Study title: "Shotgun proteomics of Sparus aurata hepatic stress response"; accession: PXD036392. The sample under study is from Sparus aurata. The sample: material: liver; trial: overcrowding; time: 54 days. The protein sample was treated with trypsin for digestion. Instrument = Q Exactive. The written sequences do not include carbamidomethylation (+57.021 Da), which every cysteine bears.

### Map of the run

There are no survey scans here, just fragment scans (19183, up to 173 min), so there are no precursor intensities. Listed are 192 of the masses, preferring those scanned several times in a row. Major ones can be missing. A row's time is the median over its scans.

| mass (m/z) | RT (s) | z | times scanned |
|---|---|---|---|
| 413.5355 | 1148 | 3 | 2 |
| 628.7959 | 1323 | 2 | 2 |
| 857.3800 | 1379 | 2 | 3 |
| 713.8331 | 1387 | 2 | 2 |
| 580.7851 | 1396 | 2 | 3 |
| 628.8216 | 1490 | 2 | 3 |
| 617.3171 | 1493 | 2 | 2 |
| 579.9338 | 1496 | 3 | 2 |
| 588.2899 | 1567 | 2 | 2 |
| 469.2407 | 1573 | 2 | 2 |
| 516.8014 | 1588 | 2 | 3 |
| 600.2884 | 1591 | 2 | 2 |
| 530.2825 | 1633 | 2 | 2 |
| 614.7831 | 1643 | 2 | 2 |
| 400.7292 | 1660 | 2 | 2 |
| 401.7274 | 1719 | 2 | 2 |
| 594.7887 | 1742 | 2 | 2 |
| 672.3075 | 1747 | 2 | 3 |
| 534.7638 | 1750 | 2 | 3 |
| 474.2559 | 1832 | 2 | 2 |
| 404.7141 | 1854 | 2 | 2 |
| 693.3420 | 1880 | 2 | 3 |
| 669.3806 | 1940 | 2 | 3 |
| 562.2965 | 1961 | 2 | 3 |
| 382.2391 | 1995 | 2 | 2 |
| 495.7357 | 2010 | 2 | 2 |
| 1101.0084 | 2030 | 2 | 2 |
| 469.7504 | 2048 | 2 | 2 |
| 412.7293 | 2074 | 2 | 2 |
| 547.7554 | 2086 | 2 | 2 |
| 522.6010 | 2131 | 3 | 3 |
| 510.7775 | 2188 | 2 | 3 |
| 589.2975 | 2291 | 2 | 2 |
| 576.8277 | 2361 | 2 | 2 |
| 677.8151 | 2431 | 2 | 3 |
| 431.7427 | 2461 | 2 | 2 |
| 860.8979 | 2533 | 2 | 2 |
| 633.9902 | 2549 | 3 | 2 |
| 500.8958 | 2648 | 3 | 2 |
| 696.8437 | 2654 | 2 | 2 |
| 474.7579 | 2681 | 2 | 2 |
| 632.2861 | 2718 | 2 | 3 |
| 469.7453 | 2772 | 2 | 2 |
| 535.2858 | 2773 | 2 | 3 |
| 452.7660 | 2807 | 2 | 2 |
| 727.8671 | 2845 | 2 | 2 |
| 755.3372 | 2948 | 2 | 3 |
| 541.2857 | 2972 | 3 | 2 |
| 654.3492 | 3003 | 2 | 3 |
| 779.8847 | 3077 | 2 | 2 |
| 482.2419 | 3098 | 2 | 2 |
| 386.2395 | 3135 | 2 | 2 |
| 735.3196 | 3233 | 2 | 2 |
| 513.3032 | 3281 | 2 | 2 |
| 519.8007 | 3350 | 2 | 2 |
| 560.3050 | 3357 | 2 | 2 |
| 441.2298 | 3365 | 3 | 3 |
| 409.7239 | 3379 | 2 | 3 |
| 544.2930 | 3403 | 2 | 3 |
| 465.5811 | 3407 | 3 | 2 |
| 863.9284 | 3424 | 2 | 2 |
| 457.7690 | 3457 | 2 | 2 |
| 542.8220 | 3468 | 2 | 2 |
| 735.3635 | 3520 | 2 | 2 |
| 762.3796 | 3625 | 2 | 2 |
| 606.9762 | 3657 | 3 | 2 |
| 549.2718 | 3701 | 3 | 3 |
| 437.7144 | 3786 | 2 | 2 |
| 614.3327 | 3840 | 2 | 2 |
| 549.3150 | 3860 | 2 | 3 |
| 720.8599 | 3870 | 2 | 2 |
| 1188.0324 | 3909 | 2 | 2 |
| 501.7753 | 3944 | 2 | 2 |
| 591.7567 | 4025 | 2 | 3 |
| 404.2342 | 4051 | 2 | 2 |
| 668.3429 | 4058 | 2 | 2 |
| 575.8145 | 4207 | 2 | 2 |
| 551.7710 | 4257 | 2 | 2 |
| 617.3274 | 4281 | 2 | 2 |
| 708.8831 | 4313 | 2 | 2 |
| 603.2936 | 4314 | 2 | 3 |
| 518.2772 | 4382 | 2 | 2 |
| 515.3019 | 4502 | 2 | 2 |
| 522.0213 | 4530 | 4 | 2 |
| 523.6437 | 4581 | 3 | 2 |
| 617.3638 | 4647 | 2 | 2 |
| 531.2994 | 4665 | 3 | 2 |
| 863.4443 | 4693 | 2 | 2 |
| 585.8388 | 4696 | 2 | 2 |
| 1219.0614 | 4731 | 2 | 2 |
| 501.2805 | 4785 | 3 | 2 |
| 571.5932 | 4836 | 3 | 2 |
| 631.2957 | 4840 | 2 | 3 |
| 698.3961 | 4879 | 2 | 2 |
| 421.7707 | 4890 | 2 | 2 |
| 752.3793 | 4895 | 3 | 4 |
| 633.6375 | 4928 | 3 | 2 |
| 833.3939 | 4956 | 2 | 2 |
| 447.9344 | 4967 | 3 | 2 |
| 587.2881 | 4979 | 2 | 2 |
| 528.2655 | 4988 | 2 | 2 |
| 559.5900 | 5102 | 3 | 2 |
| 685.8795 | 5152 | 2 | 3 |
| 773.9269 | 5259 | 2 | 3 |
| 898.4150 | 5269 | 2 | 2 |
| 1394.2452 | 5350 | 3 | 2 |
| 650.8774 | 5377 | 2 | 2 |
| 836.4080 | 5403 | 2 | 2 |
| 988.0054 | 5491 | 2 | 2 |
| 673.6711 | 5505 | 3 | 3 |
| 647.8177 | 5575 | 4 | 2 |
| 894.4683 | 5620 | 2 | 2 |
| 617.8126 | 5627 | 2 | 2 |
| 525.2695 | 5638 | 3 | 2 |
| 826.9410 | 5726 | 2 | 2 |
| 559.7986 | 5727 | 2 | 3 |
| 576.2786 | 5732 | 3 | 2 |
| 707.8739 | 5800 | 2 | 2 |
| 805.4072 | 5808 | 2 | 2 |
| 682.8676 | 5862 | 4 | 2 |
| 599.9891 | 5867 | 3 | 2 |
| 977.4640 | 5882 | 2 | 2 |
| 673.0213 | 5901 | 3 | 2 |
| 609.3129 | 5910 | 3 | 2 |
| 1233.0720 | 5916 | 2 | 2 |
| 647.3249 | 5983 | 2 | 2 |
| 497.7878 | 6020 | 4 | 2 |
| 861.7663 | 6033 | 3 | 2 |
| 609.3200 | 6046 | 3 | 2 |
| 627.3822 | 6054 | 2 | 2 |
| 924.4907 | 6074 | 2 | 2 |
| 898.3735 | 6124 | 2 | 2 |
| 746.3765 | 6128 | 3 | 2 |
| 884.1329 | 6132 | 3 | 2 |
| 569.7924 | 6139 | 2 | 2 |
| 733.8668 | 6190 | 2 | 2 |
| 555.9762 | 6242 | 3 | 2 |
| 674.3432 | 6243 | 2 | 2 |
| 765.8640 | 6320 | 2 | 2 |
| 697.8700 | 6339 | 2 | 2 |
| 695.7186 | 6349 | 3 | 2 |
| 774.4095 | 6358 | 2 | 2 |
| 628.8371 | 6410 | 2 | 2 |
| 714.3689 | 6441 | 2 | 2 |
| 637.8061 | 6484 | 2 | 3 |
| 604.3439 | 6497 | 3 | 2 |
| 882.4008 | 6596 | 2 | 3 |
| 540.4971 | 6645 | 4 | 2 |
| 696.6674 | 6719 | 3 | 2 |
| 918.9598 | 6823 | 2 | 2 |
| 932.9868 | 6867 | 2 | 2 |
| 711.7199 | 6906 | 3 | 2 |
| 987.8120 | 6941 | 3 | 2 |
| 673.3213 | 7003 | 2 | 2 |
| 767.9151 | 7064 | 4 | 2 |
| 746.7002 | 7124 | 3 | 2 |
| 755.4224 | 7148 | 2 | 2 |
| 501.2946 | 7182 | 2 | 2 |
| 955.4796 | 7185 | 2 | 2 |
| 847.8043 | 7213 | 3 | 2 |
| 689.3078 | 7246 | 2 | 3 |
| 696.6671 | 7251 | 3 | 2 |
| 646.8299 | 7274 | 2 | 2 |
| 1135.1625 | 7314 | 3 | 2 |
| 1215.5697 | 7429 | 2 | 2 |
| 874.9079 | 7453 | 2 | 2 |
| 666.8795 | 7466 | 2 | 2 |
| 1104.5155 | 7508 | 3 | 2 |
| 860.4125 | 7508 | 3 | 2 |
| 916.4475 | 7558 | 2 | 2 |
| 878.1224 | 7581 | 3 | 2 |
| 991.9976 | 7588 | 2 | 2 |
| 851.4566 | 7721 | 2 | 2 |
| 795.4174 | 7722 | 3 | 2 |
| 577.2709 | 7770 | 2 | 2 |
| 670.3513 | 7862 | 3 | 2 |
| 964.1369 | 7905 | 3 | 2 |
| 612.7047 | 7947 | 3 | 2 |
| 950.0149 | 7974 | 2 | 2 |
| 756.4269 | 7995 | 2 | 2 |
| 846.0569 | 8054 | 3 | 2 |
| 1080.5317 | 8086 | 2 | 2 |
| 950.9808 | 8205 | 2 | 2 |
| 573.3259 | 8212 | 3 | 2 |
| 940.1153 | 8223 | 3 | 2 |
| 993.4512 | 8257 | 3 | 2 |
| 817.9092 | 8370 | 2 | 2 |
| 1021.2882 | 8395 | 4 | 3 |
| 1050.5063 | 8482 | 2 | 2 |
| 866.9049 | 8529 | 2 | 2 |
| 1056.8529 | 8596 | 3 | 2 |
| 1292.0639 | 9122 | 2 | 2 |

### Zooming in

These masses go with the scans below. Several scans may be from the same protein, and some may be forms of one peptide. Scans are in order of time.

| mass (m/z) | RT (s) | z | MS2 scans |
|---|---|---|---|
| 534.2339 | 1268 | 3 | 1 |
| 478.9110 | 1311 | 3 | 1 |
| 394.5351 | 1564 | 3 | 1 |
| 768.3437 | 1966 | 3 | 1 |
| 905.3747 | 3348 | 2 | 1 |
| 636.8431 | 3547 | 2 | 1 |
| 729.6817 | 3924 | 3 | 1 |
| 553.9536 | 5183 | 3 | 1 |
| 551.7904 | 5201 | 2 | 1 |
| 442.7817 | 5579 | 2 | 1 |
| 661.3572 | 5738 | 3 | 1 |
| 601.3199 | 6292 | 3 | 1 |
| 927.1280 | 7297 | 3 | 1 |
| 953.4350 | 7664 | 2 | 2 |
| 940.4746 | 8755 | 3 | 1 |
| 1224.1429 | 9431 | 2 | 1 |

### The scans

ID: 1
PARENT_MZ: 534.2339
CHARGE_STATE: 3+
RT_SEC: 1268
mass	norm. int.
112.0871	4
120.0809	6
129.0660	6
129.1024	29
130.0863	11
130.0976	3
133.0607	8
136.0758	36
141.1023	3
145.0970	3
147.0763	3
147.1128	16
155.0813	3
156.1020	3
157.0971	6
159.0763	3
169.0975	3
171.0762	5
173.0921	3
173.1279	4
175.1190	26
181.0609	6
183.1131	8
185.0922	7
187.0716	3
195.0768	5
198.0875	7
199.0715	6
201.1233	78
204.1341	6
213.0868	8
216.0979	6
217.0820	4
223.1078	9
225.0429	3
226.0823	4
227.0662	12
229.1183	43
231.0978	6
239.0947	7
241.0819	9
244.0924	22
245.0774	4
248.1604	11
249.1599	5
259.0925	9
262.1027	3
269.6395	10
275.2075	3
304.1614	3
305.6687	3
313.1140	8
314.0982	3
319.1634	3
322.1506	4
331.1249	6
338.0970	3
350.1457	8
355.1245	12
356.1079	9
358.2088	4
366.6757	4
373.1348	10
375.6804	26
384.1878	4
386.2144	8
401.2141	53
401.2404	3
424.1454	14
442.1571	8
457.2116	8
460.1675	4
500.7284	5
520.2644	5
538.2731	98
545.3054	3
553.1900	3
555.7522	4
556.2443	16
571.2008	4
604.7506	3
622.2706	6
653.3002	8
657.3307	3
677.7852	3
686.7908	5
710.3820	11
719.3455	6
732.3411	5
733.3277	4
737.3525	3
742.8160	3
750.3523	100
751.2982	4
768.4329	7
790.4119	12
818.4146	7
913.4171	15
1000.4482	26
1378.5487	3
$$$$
Hits:
1) VEEDQSYPDHPER (confidence 0.99)
What each peak is: 750.35: y6, 538.27: y4, 201.12: a2, 401.21: y3, 229.12: b2, 136.08: immonium Y, 175.12: y1, 1000.45: y8, 375.68: y6++, 244.09: internal DQ, 556.24: y9-NH3++, 913.42: y7, 227.07: internal ED-H2O, 355.12: internal EDQ-H2O, 373.13: internal EDQ, 269.64: y4++, 259.09: internal EE, 241.08: internal EE-H2O, 653.30: y5, 457.21: y7++, 313.11: internal DQS-H2O, 350.15: internal PDH, 213.09: internal PD, 198.09: internal QS-H2O, 185.09: internal PD-CO, 216.10: internal QS, 331.12: internal DQS, 622.27: y10++, 231.10: internal EE-CO, 500.73: y8++, 520.26: y4-H2O, 732.34: y6-H2O, 686.79: y11++, 460.17: internal EDQS, 245.08: internal ED, 366.68: y6-H2O++, 555.75: y9-H2O++, 384.19: y3-NH3, 733.33: y6-NH3, 112.09: immonium R-NH3, 217.08: internal ED-CO, 677.79: y11-H2O++, 304.16: y2

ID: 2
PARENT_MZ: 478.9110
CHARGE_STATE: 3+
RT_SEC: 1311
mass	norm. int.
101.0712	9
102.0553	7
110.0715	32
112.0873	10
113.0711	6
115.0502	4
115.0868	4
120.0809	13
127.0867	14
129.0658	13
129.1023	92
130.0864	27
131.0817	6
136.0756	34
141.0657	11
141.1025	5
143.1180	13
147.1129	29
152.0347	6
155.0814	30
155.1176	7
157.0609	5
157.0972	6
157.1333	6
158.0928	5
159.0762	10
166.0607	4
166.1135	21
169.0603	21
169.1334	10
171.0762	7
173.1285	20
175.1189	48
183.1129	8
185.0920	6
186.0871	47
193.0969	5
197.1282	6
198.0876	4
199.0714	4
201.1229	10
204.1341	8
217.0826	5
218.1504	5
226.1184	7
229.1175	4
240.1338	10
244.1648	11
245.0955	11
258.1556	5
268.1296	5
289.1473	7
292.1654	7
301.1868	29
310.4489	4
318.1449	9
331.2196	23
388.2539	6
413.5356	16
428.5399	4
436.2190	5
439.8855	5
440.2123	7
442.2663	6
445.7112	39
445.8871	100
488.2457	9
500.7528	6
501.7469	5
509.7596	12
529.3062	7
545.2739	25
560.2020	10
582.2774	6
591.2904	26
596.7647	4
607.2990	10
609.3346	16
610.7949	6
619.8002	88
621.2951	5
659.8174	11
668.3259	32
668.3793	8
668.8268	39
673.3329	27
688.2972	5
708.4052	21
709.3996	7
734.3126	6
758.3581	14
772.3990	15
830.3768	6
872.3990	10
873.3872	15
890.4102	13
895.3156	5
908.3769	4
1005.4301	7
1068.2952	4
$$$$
Hits:
1) VPGYKPSEMDRR (confidence 0.99)
What each peak is: 445.89: y11+++, 619.80: y10++, 175.12: y1, 668.83: y11++ isotope, 445.71: y7++, 136.08: immonium Y, 668.33: y11++, 591.29: y9++, 331.22: y2, 166.11: y2++, 413.54: y10+++, 873.39: y7-NH3, 890.41: y7, 509.76: y8++, 659.82: y11-NH3++, 169.13: a2, 112.09: immonium R-NH3, 872.40: y7-H2O, 560.20: internal PSEMD, 318.14: internal PGY, 102.06: immonium E, 289.15: y4++, 500.75: y8-H2O++, 610.79: y10-H2O++, 197.13: b2, 158.09: y1-NH3

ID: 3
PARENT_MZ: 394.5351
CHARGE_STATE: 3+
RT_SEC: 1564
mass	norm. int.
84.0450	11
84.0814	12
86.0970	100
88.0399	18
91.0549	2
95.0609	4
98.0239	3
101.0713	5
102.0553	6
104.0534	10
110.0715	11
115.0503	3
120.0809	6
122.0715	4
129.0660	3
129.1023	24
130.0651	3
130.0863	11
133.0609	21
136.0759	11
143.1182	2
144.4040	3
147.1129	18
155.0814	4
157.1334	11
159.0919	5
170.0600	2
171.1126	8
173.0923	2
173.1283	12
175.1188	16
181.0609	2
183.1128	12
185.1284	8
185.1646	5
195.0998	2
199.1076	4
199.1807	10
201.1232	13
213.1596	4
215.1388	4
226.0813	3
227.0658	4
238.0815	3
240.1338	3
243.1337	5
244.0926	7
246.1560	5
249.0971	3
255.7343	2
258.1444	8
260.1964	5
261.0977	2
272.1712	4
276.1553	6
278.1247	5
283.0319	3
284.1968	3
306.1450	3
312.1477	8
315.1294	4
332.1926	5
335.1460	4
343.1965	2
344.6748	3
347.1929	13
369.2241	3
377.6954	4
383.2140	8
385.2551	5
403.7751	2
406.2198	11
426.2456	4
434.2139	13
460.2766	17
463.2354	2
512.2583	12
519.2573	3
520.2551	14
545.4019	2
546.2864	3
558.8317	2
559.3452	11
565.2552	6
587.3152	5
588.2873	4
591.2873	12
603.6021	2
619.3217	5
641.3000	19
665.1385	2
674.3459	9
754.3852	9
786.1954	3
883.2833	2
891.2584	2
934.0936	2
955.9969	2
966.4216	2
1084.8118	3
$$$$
Hits:
1) DQALIEEHAR (confidence 0.99)
What each peak is: 86.10: immonium L/I, 641.30: y5, 88.04: a1, 175.12: y1, 512.26: y4, 84.05: immonium E-H2O, 110.07: immonium H, 754.39: y6, 383.21: y3, 312.15: y5-H2O++, 244.09: b2, 102.06: immonium E, 246.16: y2, 101.07: immonium Q, 227.07: b2-NH3, 315.13: b3, 377.70: y6++, 226.08: b2-H2O

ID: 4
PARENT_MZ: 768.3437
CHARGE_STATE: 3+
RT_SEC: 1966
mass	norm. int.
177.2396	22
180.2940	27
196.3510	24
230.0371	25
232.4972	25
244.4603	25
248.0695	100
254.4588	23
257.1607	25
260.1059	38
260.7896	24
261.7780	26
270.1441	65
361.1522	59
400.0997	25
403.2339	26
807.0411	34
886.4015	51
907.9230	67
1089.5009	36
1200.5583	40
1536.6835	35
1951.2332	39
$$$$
Hits:
1) SCLEPESTQASNLSNHTDANK (confidence 0.60)
What each peak is: 248.07: b2, 361.15: b3, 886.40: y8, 1200.56: y11

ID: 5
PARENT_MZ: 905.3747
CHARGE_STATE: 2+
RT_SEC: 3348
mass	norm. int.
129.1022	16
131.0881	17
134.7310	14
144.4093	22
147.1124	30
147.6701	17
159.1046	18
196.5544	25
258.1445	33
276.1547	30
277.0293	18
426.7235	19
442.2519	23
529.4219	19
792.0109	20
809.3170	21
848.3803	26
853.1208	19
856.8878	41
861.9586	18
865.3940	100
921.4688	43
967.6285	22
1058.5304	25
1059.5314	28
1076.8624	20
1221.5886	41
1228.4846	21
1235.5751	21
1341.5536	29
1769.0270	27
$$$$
Hits: none found

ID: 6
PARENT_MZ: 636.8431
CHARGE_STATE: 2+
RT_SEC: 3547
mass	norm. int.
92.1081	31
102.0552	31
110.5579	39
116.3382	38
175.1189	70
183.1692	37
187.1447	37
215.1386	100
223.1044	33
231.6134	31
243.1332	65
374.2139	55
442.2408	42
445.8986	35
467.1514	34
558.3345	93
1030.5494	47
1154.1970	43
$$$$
Hits:
1) LEEETLAIAQR (confidence 0.90)
What each peak is: 215.14: a2, 558.33: y5, 175.12: y1, 243.13: b2, 374.21: y3, 1030.55: y9, 102.06: immonium E

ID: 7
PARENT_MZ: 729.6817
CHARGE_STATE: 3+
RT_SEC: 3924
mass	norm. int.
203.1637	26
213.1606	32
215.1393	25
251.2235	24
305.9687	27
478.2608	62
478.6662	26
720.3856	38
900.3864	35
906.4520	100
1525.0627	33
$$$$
Hits:
1) LTTTTYPTDGTEGELETTTR (confidence 0.60)
What each peak is: 906.45: y8, 478.26: y4, 720.39: y6, 215.14: b2

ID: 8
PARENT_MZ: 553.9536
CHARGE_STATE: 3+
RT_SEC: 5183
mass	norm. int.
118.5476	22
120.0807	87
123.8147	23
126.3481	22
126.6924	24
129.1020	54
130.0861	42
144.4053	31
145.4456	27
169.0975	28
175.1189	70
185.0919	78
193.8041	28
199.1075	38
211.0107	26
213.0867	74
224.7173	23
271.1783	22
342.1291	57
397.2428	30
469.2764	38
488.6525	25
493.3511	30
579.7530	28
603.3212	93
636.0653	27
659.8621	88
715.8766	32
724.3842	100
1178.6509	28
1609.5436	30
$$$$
Hits:
1) DPELFQNVSEGLRR (confidence 0.90)
What each peak is: 724.38: y12++, 603.32: y10++, 659.86: y11++, 120.08: immonium F, 185.09: a2, 213.09: b2, 175.12: y1, 342.13: b3, 715.88: y12-NH3++

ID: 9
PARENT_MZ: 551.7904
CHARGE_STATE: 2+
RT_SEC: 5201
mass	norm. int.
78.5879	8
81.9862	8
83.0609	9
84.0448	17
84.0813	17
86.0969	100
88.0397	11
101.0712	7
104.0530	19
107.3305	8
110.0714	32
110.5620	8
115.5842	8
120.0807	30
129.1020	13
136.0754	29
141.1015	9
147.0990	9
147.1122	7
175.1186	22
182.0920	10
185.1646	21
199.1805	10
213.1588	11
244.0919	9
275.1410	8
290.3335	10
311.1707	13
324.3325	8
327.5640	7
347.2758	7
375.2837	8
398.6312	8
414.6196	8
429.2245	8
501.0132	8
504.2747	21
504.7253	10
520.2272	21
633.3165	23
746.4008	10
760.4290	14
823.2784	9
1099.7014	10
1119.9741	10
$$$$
Hits:
1) ENLLEEVTR (confidence 0.98)
What each peak is: 86.10: immonium L/I, 633.32: y5, 175.12: y1, 504.27: y4, 84.04: immonium E-H2O, 746.40: y6, 244.09: b2

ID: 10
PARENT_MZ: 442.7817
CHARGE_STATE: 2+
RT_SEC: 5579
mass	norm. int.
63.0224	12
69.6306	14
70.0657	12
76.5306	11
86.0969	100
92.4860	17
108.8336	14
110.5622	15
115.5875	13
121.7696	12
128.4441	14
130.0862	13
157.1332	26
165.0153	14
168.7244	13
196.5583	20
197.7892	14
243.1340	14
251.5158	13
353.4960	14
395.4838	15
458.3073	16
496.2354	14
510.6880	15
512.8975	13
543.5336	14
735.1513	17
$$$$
Hits:
1) EILALLGR (confidence 0.90)
What each peak is: 86.10: immonium L/I, 458.31: y4, 243.13: b2

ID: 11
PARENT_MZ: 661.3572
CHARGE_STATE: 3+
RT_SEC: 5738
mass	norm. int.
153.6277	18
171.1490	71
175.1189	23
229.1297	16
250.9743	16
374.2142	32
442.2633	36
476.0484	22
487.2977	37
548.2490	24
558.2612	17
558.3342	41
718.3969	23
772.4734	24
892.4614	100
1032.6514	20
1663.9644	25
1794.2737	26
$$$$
Relative to scan 6, the neutral mass is about 709.38 Da heavier. Recurring here: that scan's y1, y3 and y5.
Hits:
1) VVPEERLEEETLAIAQR (confidence 0.90)
What each peak is: 892.46: y15++, 171.15: a2, 558.33: y5, 487.30: y4, 374.21: y3, 772.47: y7, 175.12: y1

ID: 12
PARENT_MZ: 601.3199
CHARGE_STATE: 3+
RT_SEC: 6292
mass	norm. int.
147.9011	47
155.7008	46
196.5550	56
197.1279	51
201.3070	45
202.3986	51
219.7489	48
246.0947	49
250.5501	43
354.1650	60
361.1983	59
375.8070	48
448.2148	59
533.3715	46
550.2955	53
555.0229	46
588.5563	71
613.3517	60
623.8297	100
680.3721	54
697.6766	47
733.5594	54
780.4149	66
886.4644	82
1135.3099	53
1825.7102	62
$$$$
Hits:
1) ELEAIFGRPILDGSER (confidence 0.90)
What each peak is: 623.83: y11++, 886.46: y8, 780.41: y14++, 354.17: b3-H2O, 361.20: internal FGR, 448.21: y4, 680.37: y12++, 550.30: y10++

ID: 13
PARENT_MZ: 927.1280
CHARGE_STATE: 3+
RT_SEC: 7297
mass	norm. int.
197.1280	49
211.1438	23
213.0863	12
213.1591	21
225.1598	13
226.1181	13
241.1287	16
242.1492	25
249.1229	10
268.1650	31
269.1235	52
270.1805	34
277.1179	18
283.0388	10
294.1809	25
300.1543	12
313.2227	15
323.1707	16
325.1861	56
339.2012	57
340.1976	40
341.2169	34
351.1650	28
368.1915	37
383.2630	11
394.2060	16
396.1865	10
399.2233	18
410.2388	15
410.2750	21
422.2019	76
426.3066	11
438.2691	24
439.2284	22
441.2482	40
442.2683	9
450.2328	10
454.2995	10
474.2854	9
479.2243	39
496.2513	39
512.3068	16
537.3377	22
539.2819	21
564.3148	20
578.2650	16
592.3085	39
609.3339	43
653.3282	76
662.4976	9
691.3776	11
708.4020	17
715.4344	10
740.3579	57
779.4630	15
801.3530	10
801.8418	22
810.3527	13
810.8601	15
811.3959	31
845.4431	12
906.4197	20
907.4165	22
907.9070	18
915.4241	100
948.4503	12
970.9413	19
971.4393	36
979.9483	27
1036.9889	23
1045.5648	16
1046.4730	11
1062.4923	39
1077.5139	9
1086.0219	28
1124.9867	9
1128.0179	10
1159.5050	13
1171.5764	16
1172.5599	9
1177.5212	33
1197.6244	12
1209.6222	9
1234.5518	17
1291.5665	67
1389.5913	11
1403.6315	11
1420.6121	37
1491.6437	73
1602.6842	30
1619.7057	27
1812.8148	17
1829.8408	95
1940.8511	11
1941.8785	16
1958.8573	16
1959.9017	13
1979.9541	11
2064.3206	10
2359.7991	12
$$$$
Hits:
1) GNPVAGIVIEPIQAEGGDNHASPDFFK (confidence 0.99)
What each peak is: 915.42: y17++, 1829.84: y17, 653.33: y5, 422.20: b5-NH3, 1491.64: y14, 1291.57: y12, 740.36: y6, 339.20: internal PIQ, 325.19: internal PVAG, 269.12: b3, 197.13: internal PV, 609.33: b7, 340.20: a4, 441.25: y3, 479.22: b6-NH3, 592.31: b7-NH3, 1062.49: y9, 496.25: b6, 368.19: b4, 1420.61: y13, 971.44: y18-NH3++, 341.22: internal VAGI, 270.18: internal GIV, 1177.52: y10, 268.17: internal PVA, 811.40: y7, 1602.68: y15-NH3, 1086.02: y20++, 351.17: b4-NH3, 1619.71: y15, 979.95: y18++, 242.15: internal IQ, 294.18: y2, 438.27: internal PVAGI, 211.14: internal PI, 537.34: internal PVAGIV, 801.84: y15-NH3++, 439.23: b5, 539.28: internal PIQAE, 213.16: internal IV, 906.42: y17-H2O++, 970.94: y18-H2O++, 708.40: b8, 1812.81: y17-NH3, 1234.55: y11, 241.13: a3, 810.86: y15++ isotope, 410.24: internal PIQA, 1159.51: y10-H2O, 810.35: y15++, 213.09: internal PD, 948.45: y8, 691.38: b8-NH3, 383.26: internal GIVI, 801.35: y15-H2O++, 1077.51: y20-NH3++

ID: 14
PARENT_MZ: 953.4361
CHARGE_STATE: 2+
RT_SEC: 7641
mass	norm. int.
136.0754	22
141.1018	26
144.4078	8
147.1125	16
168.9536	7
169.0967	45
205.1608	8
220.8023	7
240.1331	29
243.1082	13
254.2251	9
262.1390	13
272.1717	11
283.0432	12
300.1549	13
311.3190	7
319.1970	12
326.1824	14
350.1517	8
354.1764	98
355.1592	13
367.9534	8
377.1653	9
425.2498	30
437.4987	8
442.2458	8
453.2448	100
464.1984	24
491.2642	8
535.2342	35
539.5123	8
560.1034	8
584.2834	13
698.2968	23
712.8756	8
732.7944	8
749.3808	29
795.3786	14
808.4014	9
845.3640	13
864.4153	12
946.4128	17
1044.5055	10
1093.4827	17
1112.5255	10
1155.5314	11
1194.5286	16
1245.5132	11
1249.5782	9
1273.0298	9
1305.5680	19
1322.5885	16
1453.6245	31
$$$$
Hits:
1) DESYLSKHMLTHSDDK (confidence 0.80)
What each peak is: 464.20: y4, 136.08: immonium Y, 147.11: y1, 262.14: y2, 377.17: y3

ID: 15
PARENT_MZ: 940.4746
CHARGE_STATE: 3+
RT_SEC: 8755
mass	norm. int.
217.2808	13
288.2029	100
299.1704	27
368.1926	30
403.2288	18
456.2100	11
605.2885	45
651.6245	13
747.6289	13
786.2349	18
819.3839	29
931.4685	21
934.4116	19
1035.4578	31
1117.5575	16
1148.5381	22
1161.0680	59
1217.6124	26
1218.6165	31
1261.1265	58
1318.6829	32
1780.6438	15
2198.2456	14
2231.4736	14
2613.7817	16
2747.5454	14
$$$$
Hits:
1) NALSLSMLESLRENILTDVDSDDLR (confidence 0.90)
What each peak is: 288.20: y2, 1161.07: y20++, 1261.13: y22++, 605.29: y5, 1035.46: y9, 368.19: b4-H2O, 819.38: y7, 299.17: b3, 1217.61: y21++, 1148.54: y10, 934.41: y8, 403.23: y3, 1117.56: y19++

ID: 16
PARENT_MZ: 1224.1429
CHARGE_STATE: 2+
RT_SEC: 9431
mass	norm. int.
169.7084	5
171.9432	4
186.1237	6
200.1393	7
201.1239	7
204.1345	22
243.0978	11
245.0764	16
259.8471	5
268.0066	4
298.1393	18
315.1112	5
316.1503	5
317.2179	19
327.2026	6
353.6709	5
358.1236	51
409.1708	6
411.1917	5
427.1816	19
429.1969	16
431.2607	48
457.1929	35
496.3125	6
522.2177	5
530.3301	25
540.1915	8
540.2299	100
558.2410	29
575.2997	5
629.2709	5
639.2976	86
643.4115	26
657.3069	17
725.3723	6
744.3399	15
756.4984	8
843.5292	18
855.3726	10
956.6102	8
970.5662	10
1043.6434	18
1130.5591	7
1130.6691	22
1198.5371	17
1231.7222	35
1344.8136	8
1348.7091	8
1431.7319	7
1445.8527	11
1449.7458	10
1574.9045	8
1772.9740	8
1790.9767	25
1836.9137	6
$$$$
Hits:
1) (+42.01)-AEDVTVSEETLTSSLSLLVNLGK (confidence 0.99)
What each peak is: 540.23: b5-H2O, 639.30: b6-H2O, 358.12: b3, 431.26: y4, 457.19: b4, 1231.72: y12, 558.24: b5, 643.41: y6, 530.33: y5, 1790.98: y17, 1130.67: y11, 204.13: y2, 317.22: y3, 298.14: internal DVT-H2O, 1043.64: y10, 843.53: y8, 657.31: b6, 1198.54: b11-H2O, 429.20: a4, 245.08: internal ED, 744.34: b7, 1445.85: y14, 243.10: b2, 855.37: b8-H2O, 756.50: y7, 956.61: y9, 1344.81: y13, 1574.90: y15, 1772.97: y17-H2O, 201.12: internal VT, 327.20: internal LVN, 186.12: y2-H2O, 316.15: internal DVT

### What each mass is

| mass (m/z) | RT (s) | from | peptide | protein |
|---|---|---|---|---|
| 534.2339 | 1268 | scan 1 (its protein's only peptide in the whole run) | VEEDQSYPDHPER | B30.2/SPRY domain-containing protein (A0A671YYU8) (rests on one peptide) |
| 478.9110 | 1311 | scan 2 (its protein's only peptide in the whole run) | VPGYKPSEMDRR | FAM162A (rests on one peptide) |
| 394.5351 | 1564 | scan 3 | DQALIEEHAR | ACTN1 |
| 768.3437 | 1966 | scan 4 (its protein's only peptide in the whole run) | SCLEPESTQASNLSNHTDANK (uncertain) | CUL7, if the peptide is right (rests on one peptide) |
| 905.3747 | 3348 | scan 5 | unknown | - |
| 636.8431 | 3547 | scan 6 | LEEETLAIAQR | ECHDC3 |
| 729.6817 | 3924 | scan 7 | LTTTTYPTDGTEGELETTTR (uncertain) | arylamine N-acetyltransferase (A0A671XEL2), if the peptide is right |
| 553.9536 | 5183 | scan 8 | DPELFQNVSEGLRR | EHD1 |
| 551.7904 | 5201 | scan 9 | ENLLEEVTR | ABAT |
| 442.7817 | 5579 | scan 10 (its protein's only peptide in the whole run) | EILALLGR | Cilia- and flagella-associated protein HOATZ (A0A671X6N8) (rests on one peptide) |
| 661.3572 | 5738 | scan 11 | VVPEERLEEETLAIAQR | ECHDC3 |
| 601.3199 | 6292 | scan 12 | ELEAIFGRPILDGSER | map2k2b |
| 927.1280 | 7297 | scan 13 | GNPVAGIVIEPIQAEGGDNHASPDFFK | ABAT |
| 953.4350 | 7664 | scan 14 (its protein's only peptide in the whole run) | DESYLSKHMLTHSDDK (uncertain) | ZNF142, if the peptide is right (rests on one peptide) |
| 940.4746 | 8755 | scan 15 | NALSLSMLESLRENILTDVDSDDLR | ECHDC3 |
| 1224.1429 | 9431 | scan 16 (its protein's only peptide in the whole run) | (+42.01)-AEDVTVSEETLTSSLSLLVNLGK | selenol (rests on one peptide) |

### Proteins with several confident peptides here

- Scans 6, 11 and 15: 3 peptides of Enoyl-CoA hydratase domain-containing protein 3, mitochondrial (ECHDC3, A0A671XYS3). These scans cover residues 57-81 and 212-228 of its 296 residues.
- Scans 9 and 13: 2 peptides of 4-aminobutyrate aminotransferase, mitochondrial (ABAT, A0A671UYV3). These scans cover residues 284-310 and 402-410 of its 512 residues.